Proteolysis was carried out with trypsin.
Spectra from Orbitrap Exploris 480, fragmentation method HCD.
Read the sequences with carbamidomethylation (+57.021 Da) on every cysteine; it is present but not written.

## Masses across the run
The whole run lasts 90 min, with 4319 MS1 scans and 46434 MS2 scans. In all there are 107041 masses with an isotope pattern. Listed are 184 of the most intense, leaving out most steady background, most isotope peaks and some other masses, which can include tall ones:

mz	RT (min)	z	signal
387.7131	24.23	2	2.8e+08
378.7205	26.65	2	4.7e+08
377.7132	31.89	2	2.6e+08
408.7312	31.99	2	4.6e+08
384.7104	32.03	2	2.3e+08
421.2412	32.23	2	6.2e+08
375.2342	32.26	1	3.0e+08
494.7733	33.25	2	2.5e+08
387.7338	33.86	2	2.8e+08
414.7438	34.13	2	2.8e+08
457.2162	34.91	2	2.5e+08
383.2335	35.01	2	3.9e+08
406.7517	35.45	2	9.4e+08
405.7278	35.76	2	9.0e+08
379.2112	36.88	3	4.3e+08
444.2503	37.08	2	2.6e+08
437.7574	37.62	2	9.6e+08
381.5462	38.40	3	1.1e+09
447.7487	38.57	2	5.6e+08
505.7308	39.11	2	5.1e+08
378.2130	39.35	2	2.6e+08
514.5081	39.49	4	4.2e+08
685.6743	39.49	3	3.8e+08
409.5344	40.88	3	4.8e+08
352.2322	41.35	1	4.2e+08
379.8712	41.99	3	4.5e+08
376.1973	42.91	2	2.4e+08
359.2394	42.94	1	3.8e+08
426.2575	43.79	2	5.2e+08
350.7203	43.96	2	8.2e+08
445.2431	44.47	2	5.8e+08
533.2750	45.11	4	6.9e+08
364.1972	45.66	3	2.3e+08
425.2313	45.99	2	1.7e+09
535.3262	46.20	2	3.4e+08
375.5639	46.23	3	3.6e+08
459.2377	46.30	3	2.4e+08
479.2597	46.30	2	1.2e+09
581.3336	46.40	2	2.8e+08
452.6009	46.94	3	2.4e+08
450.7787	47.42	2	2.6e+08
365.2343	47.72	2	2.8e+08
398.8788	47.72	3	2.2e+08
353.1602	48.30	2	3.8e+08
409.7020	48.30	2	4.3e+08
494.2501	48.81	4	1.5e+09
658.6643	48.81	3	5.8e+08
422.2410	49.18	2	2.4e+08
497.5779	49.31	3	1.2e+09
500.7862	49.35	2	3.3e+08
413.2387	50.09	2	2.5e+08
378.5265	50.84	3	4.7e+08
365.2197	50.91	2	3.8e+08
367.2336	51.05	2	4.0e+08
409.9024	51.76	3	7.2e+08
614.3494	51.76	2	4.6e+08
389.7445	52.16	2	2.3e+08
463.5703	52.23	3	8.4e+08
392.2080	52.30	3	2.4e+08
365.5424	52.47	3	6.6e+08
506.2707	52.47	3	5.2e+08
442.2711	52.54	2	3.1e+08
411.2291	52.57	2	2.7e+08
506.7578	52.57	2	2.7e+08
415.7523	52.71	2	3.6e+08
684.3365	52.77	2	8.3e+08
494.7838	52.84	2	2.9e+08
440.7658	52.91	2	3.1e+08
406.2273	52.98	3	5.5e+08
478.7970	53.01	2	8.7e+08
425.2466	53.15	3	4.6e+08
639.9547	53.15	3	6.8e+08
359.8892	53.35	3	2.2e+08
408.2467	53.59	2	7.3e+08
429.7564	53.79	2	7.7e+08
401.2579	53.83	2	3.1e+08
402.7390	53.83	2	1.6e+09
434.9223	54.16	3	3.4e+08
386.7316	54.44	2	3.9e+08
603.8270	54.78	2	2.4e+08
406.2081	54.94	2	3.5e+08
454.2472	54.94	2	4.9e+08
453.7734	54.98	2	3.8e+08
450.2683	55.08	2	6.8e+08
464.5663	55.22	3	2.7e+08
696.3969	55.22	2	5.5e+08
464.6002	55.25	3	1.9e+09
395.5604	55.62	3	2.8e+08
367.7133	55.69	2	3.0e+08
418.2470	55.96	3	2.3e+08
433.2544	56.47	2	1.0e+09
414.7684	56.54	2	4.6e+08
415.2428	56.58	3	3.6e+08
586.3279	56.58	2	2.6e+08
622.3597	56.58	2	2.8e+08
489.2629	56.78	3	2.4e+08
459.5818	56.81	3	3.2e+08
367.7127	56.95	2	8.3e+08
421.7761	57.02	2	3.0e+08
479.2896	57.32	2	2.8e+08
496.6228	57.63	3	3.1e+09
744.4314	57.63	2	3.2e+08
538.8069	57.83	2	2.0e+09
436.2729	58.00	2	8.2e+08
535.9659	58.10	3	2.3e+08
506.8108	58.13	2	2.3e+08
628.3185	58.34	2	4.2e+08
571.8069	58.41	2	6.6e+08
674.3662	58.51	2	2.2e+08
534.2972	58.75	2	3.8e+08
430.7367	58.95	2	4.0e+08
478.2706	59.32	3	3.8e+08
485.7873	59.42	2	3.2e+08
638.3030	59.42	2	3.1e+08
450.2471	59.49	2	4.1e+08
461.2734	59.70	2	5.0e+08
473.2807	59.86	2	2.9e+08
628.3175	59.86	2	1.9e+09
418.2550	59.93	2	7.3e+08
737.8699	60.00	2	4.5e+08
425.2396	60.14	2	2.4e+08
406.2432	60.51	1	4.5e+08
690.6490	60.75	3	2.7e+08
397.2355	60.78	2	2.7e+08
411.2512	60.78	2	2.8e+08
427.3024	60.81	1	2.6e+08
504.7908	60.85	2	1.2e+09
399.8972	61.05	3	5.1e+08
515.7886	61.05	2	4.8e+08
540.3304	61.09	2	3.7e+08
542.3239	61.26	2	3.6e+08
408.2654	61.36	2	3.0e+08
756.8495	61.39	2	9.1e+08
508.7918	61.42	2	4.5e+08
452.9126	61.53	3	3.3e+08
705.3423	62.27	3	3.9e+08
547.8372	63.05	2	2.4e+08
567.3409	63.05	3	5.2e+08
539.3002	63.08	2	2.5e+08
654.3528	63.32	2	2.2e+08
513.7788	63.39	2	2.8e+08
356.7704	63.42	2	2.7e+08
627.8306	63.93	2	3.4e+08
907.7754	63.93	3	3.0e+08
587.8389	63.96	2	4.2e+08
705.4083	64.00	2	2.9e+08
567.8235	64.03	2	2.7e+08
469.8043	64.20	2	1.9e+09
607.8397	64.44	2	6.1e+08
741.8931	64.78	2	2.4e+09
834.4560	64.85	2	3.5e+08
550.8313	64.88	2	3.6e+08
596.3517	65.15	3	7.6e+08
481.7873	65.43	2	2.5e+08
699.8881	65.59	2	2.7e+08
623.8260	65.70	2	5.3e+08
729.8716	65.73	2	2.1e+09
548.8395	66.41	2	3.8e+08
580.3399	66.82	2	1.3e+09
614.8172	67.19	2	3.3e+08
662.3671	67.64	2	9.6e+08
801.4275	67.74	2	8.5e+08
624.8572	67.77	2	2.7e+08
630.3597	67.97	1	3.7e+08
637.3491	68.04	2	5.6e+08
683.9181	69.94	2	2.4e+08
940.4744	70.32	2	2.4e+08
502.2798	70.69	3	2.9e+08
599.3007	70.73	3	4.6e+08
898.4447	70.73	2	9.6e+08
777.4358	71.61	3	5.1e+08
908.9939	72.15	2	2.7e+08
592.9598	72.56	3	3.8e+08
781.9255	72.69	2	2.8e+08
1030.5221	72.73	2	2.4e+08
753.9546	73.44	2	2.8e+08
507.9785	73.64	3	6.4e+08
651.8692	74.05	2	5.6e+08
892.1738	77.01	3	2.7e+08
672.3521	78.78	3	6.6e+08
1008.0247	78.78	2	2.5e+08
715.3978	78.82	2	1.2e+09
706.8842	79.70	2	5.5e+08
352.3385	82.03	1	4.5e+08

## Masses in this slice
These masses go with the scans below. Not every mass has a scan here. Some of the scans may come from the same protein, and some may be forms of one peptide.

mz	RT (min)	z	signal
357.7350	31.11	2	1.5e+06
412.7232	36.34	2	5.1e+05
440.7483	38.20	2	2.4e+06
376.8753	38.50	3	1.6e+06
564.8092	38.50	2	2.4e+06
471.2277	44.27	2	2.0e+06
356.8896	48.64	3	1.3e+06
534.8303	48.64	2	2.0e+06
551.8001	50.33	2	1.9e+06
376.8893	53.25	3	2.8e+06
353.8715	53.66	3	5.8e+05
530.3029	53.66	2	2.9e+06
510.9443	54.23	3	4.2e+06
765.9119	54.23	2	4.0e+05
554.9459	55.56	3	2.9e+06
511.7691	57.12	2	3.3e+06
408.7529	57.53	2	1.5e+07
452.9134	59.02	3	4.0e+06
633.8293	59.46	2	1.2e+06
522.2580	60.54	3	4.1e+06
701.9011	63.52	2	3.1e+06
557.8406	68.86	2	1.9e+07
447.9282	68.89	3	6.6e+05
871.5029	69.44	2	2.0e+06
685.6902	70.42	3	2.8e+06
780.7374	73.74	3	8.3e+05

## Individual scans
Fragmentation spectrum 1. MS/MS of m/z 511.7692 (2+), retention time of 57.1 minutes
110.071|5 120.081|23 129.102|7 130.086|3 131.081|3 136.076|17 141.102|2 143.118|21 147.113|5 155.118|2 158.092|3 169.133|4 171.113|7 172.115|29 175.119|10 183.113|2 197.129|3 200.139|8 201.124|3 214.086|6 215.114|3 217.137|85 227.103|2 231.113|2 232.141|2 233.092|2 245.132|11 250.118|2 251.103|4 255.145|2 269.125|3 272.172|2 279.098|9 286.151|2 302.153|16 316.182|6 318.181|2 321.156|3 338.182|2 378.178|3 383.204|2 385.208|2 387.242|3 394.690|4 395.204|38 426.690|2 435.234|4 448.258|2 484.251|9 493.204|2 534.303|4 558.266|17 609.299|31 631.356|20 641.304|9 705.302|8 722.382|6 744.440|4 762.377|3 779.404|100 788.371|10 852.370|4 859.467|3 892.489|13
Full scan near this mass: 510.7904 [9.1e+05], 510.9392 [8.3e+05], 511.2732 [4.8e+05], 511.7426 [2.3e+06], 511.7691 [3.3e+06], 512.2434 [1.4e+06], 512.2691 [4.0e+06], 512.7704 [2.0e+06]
Possible sequences:
  YDLPVYPR (0.90)
Ions assigned:
175.119	y1
272.172	y2
435.234	y3
534.303	y4
631.356	y5
316.182	y5(2+)
744.440	y6
859.467	y7
279.098	b2
158.092	y1-NH3
255.145	y2-NH3
251.103	a2
136.076	imm Y
Probably mixed in: GLFM(+15.99)GYYR/2 at m/z 511.74, with b2 171.113, b3 318.181, y2 338.182, y4 558.266, y5 705.302, y6 852.370

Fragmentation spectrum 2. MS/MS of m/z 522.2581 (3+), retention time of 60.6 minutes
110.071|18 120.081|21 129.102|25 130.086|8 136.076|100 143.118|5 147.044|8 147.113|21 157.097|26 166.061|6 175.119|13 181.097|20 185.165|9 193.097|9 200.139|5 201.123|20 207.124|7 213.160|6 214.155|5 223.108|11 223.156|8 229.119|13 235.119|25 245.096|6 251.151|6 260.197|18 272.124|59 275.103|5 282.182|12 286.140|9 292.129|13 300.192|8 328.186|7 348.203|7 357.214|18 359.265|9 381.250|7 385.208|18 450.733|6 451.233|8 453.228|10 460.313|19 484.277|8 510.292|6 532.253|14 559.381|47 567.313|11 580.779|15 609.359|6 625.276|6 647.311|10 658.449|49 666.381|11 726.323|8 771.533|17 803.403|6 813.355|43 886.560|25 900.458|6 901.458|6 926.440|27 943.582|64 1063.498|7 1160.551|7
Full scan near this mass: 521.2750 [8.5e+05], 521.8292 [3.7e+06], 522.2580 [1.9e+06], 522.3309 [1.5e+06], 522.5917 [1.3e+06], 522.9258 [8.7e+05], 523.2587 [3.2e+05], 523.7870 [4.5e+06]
Possible sequences:
  YQIPHISTGDMFR (0.99)
Ions assigned:
175.119	y1
453.228	y3
625.276	y5
726.323	y6
813.355	y7
926.440	y8
1063.498	y9
532.253	y9(2+)
1160.551	y10
580.779	y10(2+)
292.129	b2
275.103	b2-NH3
348.203	internal-IPH
110.071	imm H
120.081	imm F
136.076	imm Y

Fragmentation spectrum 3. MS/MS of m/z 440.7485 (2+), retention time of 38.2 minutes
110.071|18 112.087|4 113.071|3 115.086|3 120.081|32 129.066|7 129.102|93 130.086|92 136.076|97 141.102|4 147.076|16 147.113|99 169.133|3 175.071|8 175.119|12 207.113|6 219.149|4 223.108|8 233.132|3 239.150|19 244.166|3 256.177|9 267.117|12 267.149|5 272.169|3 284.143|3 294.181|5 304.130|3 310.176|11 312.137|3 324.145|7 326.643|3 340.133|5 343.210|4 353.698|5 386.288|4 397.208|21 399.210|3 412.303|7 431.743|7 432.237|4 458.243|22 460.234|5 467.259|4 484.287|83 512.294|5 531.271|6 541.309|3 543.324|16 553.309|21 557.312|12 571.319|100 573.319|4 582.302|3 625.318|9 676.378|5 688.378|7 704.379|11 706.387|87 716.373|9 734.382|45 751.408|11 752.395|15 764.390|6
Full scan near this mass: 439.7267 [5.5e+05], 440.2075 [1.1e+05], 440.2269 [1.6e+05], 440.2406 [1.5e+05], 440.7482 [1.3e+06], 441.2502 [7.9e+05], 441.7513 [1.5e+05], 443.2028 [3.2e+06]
Possible sequences:
  VRLDSYK (0.98)
Ions assigned:
147.113	y1
310.176	y2
397.208	y3
625.318	y5
256.177	b2
484.287	b4
571.319	b5
734.382	b6
129.102	y1-H2O
130.086	y1-NH3
764.390	y6-NH3
239.150	b2-NH3
467.259	b4-NH3
553.309	b5-H2O
716.373	b6-H2O
543.324	a5
706.387	a6
431.743	precursor-H2O(2+)
432.237	precursor-NH3(2+)
112.087	imm R-NH3
136.076	imm Y

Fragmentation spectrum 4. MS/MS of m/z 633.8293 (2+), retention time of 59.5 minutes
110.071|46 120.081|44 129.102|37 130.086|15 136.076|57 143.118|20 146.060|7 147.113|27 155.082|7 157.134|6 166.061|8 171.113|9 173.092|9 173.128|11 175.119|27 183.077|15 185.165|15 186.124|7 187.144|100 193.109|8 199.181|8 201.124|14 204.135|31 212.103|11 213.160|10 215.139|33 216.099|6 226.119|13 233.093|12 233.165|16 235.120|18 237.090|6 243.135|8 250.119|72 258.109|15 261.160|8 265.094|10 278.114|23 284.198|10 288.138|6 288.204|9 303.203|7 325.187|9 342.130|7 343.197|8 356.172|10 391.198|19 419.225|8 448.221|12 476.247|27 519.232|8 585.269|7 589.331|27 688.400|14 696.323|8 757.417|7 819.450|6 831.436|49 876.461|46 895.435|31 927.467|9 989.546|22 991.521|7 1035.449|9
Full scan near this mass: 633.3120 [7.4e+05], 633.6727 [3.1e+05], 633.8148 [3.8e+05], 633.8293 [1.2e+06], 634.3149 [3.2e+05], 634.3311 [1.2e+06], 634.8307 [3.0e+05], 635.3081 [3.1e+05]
Possible sequences:
  NYLGMVIGSQGK (0.99)
Ions assigned:
147.113	y1
204.135	y2
419.225	y4
476.247	y5
589.331	y6
688.400	y7
876.461	y9
989.546	y10
278.114	b2
391.198	b3
448.221	b4
129.102	y1-H2O
130.086	y1-NH3
186.124	y2-H2O
250.119	a2
288.138	internal-GMV
136.076	imm Y

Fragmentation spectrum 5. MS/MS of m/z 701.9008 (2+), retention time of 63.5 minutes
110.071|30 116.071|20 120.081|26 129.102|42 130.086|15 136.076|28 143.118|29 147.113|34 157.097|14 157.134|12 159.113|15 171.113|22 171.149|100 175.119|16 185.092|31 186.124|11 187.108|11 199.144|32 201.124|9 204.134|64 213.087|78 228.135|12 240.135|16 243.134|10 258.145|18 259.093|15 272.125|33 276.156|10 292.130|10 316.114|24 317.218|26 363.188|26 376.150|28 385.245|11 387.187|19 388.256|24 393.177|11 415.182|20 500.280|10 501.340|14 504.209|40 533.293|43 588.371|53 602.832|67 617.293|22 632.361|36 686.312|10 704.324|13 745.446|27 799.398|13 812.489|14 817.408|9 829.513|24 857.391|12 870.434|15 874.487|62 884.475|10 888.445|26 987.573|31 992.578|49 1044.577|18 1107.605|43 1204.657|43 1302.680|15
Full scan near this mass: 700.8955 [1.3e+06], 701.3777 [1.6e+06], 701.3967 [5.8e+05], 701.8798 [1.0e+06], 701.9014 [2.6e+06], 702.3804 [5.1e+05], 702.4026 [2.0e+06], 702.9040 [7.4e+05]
Possible sequences:
  VVPDYQLSLAIGK (0.99)
Source protein: Transcription termination/antitermination protein NusA (nusA, A0A857DFZ6)
Ions assigned:
147.113	y1
204.134	y2
317.218	y3
388.256	y4
501.340	y5
588.371	y6
829.513	y8
992.578	y9
1107.605	y10
1204.657	y11
602.832	y11(2+)
199.144	b2
129.102	y1-H2O
130.086	y1-NH3
186.124	y2-H2O
187.108	y2-NH3
812.489	y8-NH3
171.149	a2
376.150	internal-PDY
385.245	internal-LSLA
504.209	internal-PDYQ
617.293	internal-PDYQL
704.324	internal-PDYQLS
136.076	imm Y

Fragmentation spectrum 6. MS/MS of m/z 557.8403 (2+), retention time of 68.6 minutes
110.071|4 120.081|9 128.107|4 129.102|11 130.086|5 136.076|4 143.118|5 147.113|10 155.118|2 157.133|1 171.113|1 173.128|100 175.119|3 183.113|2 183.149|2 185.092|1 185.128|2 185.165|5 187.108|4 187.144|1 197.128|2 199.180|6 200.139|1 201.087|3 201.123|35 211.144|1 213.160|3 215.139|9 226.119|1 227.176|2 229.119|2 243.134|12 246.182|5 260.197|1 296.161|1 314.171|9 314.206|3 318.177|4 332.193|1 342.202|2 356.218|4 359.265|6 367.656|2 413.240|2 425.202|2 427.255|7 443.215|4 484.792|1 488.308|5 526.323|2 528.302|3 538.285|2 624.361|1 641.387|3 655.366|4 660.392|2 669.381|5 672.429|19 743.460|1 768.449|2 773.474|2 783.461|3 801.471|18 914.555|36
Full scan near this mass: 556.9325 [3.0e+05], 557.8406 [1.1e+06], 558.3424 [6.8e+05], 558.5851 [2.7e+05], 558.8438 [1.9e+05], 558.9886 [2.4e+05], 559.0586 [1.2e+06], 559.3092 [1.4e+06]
Possible sequences:
  SLIELADIIK (0.99)
Ions assigned:
147.113	y1
260.197	y2
488.308	y4
672.429	y6
801.471	y7
914.555	y8
201.123	b2
314.206	b3
129.102	y1-H2O
130.086	y1-NH3
783.461	y7-H2O
183.113	b2-H2O
173.128	a2
157.133	internal-LA-CO
185.128	internal-LA
199.180	internal-LI-CO
215.139	internal-IE-CO
227.176	internal-LI
229.119	internal-DI
243.134	internal-IE
296.161	internal-ELA-H2O
314.171	internal-ELA
342.202	internal-DII
356.218	internal-LIE
413.240	internal-LADI
427.255	internal-IELA

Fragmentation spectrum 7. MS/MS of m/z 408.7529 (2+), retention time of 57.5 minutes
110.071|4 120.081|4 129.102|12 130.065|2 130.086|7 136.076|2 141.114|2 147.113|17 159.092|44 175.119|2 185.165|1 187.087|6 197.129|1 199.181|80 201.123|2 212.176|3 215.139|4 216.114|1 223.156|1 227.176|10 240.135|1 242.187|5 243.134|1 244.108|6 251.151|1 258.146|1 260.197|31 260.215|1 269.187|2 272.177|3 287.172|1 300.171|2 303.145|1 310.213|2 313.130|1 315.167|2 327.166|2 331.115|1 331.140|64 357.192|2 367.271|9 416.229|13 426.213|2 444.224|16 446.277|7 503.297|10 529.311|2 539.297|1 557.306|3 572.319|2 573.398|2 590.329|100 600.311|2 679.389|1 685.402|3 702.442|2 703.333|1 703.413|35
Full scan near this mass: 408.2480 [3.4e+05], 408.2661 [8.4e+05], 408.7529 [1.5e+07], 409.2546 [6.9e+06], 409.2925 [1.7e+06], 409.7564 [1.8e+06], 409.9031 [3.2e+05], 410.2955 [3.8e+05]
Possible sequences:
  IISGWLK (0.99)
Ions assigned:
147.113	y1
260.197	y2
446.277	y3
503.297	y4
590.329	y5
703.413	y6
227.176	b2
557.306	b5
129.102	y1-H2O
130.086	y1-NH3
242.187	y2-H2O
572.319	y5-H2O
685.402	y6-H2O
539.297	b5-H2O
199.181	a2
529.311	a5
201.123	internal-IS
216.114	internal-GW-CO
240.135	internal-ISG-H2O
244.108	internal-GW
258.146	internal-ISG
272.177	internal-WL-CO
300.171	internal-WL
313.130	internal-SGW-H2O
331.140	internal-SGW
357.192	internal-GWL
444.224	internal-ISGW
159.092	imm W

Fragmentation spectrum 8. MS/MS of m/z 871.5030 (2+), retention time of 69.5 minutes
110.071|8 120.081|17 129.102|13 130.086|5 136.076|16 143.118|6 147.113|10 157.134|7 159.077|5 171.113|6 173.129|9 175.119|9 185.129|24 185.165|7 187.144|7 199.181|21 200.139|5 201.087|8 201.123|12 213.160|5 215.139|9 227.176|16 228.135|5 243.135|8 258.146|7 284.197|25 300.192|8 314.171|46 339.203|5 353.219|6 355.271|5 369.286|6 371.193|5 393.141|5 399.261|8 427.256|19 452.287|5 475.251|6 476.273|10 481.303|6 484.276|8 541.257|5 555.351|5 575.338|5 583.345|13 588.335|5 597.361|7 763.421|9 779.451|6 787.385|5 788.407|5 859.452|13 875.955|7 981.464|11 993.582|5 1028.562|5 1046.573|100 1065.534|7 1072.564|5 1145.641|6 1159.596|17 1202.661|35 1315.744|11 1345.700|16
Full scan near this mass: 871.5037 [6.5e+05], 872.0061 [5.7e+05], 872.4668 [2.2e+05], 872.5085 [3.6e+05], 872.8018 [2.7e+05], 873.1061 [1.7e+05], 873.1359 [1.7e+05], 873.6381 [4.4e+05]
Possible sequences:
  LAELLGVPSVSTVSELK (0.99)
Ions assigned:
147.113	y1
476.273	y4
575.338	y5
763.421	y7
1046.573	y10
1145.641	y11
1202.661	y12
1315.744	y13
185.129	b2
314.171	b3
427.256	b4
597.361	b6
129.102	y1-H2O
130.086	y1-NH3
1028.562	y10-H2O
157.134	a2
399.261	a4
143.118	internal-LG-CO
171.113	internal-LG
173.129	internal-TV-CO
201.087	internal-AE
201.123	internal-TV
215.139	internal-EL-CO
243.135	internal-EL
371.193	internal-PSVS
Probably mixed in: IIGISVSNVAEAIQAEK/2 at m/z 871.49, with b2 227.176, b3 284.197, y4 475.251, y5 588.335, y8 859.452, y10 1072.564, y11 1159.596, y13 1345.700

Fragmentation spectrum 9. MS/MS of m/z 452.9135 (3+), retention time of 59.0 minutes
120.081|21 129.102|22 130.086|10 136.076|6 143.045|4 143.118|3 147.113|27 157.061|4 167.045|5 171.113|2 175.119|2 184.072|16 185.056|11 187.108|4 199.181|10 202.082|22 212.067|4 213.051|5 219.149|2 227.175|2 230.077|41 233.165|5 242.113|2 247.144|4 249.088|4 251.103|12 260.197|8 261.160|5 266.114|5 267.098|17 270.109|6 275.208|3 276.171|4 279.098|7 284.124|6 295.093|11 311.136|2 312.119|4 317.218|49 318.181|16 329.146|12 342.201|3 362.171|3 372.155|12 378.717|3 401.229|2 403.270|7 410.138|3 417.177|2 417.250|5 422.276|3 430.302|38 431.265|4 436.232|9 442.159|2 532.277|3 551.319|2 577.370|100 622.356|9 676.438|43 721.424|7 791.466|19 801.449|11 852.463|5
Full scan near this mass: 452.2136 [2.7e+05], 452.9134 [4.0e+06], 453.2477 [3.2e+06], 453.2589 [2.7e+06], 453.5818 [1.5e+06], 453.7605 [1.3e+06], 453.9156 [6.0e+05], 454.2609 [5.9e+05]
Possible sequences:
  LIDYMVAEFKK (0.99)
Ions assigned:
147.113	y1
275.208	y2
422.276	y3
551.319	y4
622.356	y5
721.424	y6
852.463	y7
227.175	b2
342.201	b3
129.102	y1-H2O
130.086	y1-NH3
199.181	a2
120.081	imm F
136.076	imm Y

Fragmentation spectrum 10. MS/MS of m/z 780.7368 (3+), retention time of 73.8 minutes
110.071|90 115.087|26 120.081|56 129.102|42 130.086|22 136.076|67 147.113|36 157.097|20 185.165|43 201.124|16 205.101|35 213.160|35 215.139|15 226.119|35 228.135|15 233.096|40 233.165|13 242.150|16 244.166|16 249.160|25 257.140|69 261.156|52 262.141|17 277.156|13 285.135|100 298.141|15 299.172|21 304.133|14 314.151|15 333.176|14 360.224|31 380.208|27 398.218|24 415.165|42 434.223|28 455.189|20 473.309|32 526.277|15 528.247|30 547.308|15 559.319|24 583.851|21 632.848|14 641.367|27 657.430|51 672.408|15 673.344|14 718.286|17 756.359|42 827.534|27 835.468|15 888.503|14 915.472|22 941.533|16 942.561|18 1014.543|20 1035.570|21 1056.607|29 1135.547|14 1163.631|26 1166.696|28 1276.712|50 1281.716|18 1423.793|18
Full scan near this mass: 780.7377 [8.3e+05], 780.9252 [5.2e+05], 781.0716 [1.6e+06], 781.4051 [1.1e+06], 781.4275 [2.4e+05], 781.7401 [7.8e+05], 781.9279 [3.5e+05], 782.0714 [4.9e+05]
Possible sequences:
  TMAPGMEIIDPQNDGIAILVGGK (0.99)
Ions assigned:
147.113	y1
261.156	y3
360.224	y4
473.309	y5
657.430	y7
827.534	y9
942.561	y10
1056.607	y11
1281.716	y13
641.367	y13(2+)
233.096	b2
304.133	b3
718.286	b7
129.102	y1-H2O
130.086	y1-NH3
632.848	y13-NH3(2+)
205.101	a2
226.119	internal-APG
242.150	internal-GIA
415.165	internal-PGME
455.189	internal-DPQN
528.247	internal-PGMEI

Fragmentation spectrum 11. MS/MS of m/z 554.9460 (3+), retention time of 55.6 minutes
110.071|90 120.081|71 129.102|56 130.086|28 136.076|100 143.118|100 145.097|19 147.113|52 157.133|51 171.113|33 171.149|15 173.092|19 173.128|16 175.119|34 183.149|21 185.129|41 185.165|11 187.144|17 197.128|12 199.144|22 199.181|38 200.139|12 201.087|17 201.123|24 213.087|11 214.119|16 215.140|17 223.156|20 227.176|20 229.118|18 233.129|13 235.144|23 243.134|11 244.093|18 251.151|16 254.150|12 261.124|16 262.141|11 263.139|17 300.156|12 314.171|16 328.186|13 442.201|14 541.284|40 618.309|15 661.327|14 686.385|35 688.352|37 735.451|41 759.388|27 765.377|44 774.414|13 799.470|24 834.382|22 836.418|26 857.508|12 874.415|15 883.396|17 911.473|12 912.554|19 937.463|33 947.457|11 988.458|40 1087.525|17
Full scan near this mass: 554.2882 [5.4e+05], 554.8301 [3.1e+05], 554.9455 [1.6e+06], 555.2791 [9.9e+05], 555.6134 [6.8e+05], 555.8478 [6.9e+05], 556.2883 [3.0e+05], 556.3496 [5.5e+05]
Possible sequences:
  LAEVYVNDAFGTAHR (0.99)
Ions assigned:
175.119	y1
541.284	y5
688.352	y6
759.388	y7
874.415	y8
988.458	y9
1087.525	y10
185.129	b2
314.171	b3
262.141	y5-H2O(2+)
157.133	a2
300.156	internal-AEV
110.071	imm H
120.081	imm F
136.076	imm Y

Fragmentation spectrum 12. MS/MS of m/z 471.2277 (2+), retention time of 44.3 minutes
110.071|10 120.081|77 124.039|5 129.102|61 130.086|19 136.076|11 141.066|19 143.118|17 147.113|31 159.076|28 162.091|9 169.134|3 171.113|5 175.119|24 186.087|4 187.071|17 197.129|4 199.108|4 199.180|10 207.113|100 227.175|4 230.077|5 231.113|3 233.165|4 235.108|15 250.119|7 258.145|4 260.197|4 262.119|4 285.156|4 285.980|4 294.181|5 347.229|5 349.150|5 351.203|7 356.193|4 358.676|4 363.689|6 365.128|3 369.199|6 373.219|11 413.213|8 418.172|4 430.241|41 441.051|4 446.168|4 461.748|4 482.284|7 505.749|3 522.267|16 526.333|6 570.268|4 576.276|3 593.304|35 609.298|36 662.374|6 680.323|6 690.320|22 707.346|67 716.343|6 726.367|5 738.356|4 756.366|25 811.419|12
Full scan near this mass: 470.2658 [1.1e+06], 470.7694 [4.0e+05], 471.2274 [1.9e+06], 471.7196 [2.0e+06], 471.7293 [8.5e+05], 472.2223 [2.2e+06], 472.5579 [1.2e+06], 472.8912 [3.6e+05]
Possible sequences:
  SFNYGPTR (0.98)
Ions assigned:
175.119	y1
373.219	y3
430.241	y4
593.304	y5
707.346	y6
235.108	b2
349.150	b3
356.193	y3-NH3
413.213	y4-NH3
576.276	y5-NH3
690.320	y6-NH3
207.113	a2
171.113	internal-PT-CO
199.108	internal-PT
262.119	internal-FN
120.081	imm F
136.076	imm Y
Probably mixed in: GEFSGNGFK/2 at m/z 471.72, with y1 147.113, b2 187.071, y2 294.181, y3 351.203, y5 522.267, y6 609.298, y7 756.366

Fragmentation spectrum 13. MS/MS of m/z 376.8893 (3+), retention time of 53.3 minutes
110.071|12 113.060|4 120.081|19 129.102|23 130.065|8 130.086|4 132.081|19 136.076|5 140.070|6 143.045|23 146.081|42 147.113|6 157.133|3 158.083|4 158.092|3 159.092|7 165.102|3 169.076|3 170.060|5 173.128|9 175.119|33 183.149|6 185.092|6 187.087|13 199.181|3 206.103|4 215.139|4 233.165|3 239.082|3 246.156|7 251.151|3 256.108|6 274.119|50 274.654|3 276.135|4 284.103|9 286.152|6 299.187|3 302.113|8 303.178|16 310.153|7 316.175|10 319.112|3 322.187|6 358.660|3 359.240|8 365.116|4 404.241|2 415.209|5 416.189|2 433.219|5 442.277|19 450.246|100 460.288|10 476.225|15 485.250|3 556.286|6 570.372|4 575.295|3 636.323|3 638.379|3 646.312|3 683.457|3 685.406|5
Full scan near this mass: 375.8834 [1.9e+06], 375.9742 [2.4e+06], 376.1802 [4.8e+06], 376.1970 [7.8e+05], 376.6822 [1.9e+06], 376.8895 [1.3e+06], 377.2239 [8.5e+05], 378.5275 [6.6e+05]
Possible sequences:
  AIHYALTLAR (0.99)
Ions assigned:
175.119	y1
246.156	y2
359.240	y3
460.288	y4
404.241	y7(2+)
322.187	b3
485.250	b4
556.286	b5
158.092	y1-NH3
442.277	y4-H2O
157.133	a2
110.071	imm H
136.076	imm Y
Probably mixed in: FRGDVEILKPGLR/4 at m/z 375.72, with b4 476.225, y5 570.372, b5 575.295, y6 683.457

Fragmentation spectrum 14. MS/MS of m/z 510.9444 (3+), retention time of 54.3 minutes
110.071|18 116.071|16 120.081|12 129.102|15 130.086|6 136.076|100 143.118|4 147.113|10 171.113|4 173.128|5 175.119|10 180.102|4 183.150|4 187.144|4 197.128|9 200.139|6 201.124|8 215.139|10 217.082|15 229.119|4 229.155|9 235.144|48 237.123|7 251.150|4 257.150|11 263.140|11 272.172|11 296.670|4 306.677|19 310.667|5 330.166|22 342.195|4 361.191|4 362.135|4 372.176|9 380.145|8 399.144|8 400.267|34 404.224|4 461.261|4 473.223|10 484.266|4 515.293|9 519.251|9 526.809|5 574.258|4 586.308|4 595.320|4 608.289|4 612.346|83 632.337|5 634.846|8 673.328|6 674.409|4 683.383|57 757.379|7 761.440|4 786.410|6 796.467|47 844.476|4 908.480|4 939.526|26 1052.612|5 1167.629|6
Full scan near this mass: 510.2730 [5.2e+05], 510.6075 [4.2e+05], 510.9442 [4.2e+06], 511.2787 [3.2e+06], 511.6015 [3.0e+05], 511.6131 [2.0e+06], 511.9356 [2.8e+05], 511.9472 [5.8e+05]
Possible sequences:
  VYTDLE(+14.02)LAPDKPR (0.90)
Ions assigned:
175.119	y1
272.172	y2
400.267	y3
515.293	y4
612.346	y5
306.677	y5(2+)
683.383	y6
342.195	y6(2+)
796.467	y7
939.526	y8
1052.612	y9
526.809	y9(2+)
1167.629	y10
634.846	y11(2+)
263.140	b2
595.320	y5-NH3
461.261	y8-H2O(2+)
235.144	a2
201.124	internal-DL-CO
217.082	internal-TD
229.119	internal-DL
229.155	internal-LE(+14.02)-CO
257.150	internal-LE(+14.02)
330.166	internal-TDL
362.135	internal-YTD-H2O
372.176	internal-DLE(+14.02)
380.145	internal-YTD
473.223	internal-TDLE(+14.02)
136.076	imm Y

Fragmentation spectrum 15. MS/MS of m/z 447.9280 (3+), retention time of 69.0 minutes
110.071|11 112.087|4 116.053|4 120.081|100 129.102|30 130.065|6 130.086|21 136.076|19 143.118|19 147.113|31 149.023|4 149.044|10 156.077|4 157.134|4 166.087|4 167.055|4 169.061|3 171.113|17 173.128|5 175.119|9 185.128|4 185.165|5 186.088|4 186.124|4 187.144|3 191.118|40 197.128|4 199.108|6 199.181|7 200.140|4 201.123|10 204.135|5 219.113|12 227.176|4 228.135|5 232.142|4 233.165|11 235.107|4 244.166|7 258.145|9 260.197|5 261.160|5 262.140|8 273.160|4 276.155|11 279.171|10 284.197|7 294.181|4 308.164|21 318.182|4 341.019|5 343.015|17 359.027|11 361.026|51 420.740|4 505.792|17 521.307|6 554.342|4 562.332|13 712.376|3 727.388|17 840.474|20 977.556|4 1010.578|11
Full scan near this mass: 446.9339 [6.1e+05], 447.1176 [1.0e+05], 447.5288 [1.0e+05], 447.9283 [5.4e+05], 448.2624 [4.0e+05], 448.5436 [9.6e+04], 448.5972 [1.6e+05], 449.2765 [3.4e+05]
Possible sequences:
  AFLGLLNRYFK (0.99)
Ions assigned:
147.113	y1
294.181	y2
727.388	y5
840.474	y6
420.740	y6(2+)
1010.578	y8
505.792	y8(2+)
562.332	y9(2+)
219.113	b2
129.102	y1-H2O
130.086	y1-NH3
191.118	a2
143.118	internal-LG-CO
171.113	internal-LG
199.181	internal-LL-CO
200.140	internal-LN-CO
227.176	internal-LL
228.135	internal-LN
233.165	internal-FL-CO
261.160	internal-FL
284.197	internal-LGL
318.182	internal-FLG
112.087	imm R-NH3
120.081	imm F
136.076	imm Y

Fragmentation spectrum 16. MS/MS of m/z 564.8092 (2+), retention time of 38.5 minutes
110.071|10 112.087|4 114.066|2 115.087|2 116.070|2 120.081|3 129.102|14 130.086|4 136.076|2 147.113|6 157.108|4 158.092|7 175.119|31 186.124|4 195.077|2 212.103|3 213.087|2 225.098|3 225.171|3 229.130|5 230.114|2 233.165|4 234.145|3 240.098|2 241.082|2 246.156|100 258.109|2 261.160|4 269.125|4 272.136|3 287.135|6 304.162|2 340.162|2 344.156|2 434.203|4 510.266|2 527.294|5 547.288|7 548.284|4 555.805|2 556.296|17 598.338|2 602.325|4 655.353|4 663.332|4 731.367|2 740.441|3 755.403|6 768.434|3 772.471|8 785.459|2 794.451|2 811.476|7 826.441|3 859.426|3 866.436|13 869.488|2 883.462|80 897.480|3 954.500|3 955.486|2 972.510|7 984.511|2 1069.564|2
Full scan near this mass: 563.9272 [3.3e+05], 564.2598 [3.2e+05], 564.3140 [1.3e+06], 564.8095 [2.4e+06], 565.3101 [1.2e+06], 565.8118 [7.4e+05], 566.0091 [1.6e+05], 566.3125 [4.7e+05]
Possible sequences:
  RLEQEVAAGR (0.98)
Ions assigned:
175.119	y1
602.325	y6
859.426	y8
972.510	y9
527.294	b4
755.403	b6
826.441	b7
897.480	b8
954.500	b9
157.108	y1-H2O
158.092	y1-NH3
955.486	y9-NH3
510.266	b4-NH3
869.488	a8
555.805	precursor-H2O(2+)
556.296	precursor-NH3(2+)
112.087	imm R-NH3

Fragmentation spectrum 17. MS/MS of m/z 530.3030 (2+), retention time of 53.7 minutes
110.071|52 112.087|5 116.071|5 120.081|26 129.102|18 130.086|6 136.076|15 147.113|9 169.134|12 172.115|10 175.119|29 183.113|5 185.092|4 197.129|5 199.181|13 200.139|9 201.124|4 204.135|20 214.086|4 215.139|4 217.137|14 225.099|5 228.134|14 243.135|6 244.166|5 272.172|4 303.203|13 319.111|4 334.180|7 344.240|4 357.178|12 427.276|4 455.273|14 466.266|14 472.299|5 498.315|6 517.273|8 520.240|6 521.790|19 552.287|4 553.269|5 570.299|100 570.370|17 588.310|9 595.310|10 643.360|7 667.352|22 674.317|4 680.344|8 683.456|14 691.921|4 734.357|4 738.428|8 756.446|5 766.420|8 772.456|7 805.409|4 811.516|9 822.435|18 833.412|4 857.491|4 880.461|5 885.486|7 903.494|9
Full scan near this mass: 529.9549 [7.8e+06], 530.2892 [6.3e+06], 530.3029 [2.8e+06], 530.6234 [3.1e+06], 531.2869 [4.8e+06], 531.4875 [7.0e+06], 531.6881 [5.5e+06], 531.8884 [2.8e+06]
Possible sequences:
  RMLEILER (0.90)
Ions assigned:
175.119	y1
772.456	y6
903.494	y7
643.360	b5
756.446	b6
885.486	b7
738.428	b6-H2O
857.491	a7
521.790	precursor-NH3(2+)
112.087	imm R-NH3

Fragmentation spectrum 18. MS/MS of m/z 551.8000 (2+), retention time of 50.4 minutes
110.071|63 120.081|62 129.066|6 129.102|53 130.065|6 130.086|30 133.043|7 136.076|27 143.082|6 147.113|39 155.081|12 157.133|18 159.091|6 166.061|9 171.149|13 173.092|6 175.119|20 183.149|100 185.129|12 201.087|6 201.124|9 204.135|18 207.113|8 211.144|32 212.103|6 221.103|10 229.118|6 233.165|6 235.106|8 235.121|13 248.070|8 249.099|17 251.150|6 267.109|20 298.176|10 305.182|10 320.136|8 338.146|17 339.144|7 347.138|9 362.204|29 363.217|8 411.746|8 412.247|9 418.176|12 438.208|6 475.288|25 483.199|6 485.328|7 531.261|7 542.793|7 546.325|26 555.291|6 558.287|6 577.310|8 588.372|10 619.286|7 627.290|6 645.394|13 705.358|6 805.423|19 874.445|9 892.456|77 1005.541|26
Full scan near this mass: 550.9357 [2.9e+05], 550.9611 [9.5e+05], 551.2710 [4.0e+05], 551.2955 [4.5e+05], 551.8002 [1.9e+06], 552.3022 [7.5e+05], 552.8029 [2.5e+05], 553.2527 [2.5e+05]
Possible sequences:
  PISCVALGTGK (0.50)
  PLSCVALGTGK (0.50)
These differ only by I and L, which have the same mass.
Source protein: Cell shape-determining protein MreB (mreB, A0A857DM47)
Ions assigned (best match):
147.113	y1
204.135	y2
305.182	y3
362.204	y4
475.288	y5
546.325	y6
645.394	y7
805.423	y8
892.456	y9
1005.541	y10
211.144	b2
298.176	b3
129.102	y1-H2O
130.086	y1-NH3
874.445	y9-H2O
183.149	a2
542.793	precursor-H2O(2+)
157.133	internal-AL-CO
185.129	internal-AL
201.124	internal-IS
248.070	internal-SC
347.138	internal-SCV
418.176	internal-SCVA
133.043	imm C(cam)

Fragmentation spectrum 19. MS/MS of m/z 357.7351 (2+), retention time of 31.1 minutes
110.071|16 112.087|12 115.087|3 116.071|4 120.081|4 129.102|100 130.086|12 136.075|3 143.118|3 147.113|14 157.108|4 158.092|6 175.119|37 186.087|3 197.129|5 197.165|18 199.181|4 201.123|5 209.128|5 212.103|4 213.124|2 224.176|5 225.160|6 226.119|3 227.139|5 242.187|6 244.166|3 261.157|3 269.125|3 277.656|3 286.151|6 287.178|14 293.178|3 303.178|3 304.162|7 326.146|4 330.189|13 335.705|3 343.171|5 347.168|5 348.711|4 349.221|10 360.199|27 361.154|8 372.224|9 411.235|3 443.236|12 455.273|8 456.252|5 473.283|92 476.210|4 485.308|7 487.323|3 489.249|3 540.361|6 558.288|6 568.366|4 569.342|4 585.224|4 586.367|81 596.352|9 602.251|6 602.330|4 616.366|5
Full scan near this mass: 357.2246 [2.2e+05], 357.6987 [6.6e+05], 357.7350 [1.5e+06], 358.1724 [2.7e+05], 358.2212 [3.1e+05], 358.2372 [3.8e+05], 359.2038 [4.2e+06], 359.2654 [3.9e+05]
Possible sequences:
  KLAVAGR (0.55)
Ions assigned:
175.119	y1
303.178	y3
473.283	y5
586.367	y6
242.187	b2
157.108	y1-H2O
158.092	y1-NH3
286.151	y3-NH3
456.252	y5-NH3
569.342	y6-NH3
224.176	b2-H2O
225.160	b2-NH3
349.221	precursor-NH3(2+)
112.087	imm R-NH3

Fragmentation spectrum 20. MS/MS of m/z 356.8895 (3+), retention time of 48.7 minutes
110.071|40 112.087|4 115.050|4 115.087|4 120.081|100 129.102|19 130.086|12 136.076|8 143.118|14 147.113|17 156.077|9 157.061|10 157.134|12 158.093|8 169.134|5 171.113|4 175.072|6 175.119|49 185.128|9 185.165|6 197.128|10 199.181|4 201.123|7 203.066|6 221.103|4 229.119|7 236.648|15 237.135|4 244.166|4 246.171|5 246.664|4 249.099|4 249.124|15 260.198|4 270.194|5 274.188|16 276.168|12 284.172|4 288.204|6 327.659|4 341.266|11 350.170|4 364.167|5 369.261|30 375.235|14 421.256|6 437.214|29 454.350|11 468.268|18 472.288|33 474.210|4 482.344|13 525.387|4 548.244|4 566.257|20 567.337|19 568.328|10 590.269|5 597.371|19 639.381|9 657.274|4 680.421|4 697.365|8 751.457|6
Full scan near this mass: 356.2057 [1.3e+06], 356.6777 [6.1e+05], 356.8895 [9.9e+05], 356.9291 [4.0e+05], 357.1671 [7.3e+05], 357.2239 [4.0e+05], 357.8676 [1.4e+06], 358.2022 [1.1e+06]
Possible sequences:
  RIVIDPVTR (0.99)
Ions assigned:
175.119	y1
276.168	y2
375.235	y3
472.288	y4
236.648	y4(2+)
270.194	b2
369.261	b3
482.344	b4
597.371	b5
158.093	y1-NH3
341.266	a3
454.350	a4
112.087	imm R-NH3

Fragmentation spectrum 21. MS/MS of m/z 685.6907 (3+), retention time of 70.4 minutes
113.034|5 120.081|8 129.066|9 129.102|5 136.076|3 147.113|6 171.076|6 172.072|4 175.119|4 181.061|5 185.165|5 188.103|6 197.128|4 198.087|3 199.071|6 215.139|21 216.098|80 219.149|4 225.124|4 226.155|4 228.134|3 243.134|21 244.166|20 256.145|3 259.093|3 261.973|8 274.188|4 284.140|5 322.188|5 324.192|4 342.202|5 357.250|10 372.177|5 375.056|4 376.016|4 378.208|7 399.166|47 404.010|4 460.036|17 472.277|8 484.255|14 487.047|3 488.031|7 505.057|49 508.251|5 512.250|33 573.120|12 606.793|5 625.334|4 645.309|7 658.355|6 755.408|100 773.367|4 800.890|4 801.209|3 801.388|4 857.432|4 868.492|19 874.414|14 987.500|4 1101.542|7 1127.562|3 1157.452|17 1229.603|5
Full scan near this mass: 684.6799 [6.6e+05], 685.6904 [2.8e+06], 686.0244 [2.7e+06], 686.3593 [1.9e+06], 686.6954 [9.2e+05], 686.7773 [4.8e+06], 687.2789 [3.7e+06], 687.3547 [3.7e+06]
Possible sequences:
  ELVLEEIQNITQHGEFR (0.99)
Ions assigned:
175.119	y1
322.188	y2
508.251	y4
645.309	y5
773.367	y6
874.414	y7
987.500	y8
1101.542	y9
1229.603	y10
800.890	y13(2+)
857.432	y14(2+)
243.134	b2
342.202	b3
606.793	y10-NH3(2+)
225.124	b2-H2O
324.192	b3-H2O
215.139	a2
120.081	imm F
801.388	y13(2+) M+1

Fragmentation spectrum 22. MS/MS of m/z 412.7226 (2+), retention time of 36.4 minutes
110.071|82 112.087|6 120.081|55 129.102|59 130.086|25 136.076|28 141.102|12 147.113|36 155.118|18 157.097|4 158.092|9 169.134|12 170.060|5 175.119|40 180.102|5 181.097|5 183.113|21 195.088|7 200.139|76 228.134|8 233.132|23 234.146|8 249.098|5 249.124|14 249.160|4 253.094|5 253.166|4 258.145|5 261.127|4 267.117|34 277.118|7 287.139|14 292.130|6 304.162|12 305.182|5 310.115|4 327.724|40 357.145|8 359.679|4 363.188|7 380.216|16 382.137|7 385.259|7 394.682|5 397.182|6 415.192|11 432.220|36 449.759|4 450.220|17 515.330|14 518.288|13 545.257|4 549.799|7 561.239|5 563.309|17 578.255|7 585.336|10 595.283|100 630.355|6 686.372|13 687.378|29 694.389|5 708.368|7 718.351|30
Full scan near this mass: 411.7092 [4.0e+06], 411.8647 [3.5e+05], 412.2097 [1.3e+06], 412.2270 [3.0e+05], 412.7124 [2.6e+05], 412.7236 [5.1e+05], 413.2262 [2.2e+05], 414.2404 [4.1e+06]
Possible sequences:
  HGDIGLGR (0.95)
Ions assigned:
175.119	y1
515.330	y5
630.355	y6
687.378	y7
195.088	b2
310.115	b3
158.092	y1-NH3
110.071	imm H
112.087	imm R-NH3

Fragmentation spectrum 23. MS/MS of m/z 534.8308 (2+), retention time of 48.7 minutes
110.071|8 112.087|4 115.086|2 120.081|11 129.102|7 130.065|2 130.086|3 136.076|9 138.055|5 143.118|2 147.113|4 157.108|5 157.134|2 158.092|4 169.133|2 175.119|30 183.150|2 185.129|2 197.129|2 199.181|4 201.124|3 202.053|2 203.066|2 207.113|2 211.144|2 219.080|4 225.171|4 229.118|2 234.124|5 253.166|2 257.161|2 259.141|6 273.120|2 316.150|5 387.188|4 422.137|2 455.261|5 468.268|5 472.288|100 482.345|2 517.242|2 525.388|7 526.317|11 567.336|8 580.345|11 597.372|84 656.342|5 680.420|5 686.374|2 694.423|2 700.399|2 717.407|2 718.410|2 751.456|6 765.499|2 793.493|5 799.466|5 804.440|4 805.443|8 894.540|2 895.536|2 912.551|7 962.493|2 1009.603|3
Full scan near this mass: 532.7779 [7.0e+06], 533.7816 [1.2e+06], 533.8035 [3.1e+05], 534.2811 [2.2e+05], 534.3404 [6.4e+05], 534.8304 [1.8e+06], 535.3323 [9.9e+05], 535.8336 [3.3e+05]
The same neutral mass as scan 20, at another charge and at about the same time. Recurring here: scan 20's b4, b5, y1 and y4.
Possible sequences:
  RIVIDPVTR (0.99)
Ions assigned:
175.119	y1
472.288	y4
700.399	y6
799.466	y7
912.551	y8
482.345	b4
597.372	b5
694.423	b6
793.493	b7
894.540	b8
157.108	y1-H2O
158.092	y1-NH3
259.141	y2-NH3
455.261	y4-NH3
253.166	b2-NH3
580.345	b5-NH3
765.499	a7
526.317	precursor-NH3(2+)
169.133	internal-PV-CO
197.129	internal-PV
201.124	internal-VT
229.118	internal-ID
112.087	imm R-NH3
895.536	b8 M+1

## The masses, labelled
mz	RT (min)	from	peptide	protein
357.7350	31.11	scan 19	KLAVAGR (uncertain)	-
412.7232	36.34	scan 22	HGDIGLGR	-
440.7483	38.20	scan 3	VRLDSYK	-
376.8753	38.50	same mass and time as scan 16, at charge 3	RLEQEVAAGR	-
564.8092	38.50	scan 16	RLEQEVAAGR	-
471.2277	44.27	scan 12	SFNYGPTR	-
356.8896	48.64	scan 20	RIVIDPVTR	-
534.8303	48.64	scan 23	RIVIDPVTR	-
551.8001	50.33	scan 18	PISCVALGTGK (I or L uncertain)	mreB
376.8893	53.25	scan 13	AIHYALTLAR	-
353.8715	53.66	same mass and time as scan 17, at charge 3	RMLEILER	-
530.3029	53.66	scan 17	RMLEILER	-
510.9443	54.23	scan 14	VYTDLE(+14.02)LAPDKPR	-
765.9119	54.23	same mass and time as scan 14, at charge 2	VYTDLE(+14.02)LAPDKPR	-
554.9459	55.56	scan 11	LAEVYVNDAFGTAHR	-
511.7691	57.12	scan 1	YDLPVYPR	-
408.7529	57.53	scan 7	IISGWLK	-
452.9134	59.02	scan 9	LIDYMVAEFKK	-
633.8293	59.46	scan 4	NYLGMVIGSQGK	-
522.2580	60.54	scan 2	YQIPHISTGDMFR	-
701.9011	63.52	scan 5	VVPDYQLSLAIGK	nusA
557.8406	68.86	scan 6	SLIELADIIK	-
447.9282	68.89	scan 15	AFLGLLNRYFK	-
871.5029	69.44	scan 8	LAELLGVPSVSTVSELK	-
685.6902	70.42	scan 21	ELVLEEIQNITQHGEFR	-
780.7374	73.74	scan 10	TMAPGMEIIDPQNDGIAILVGGK	-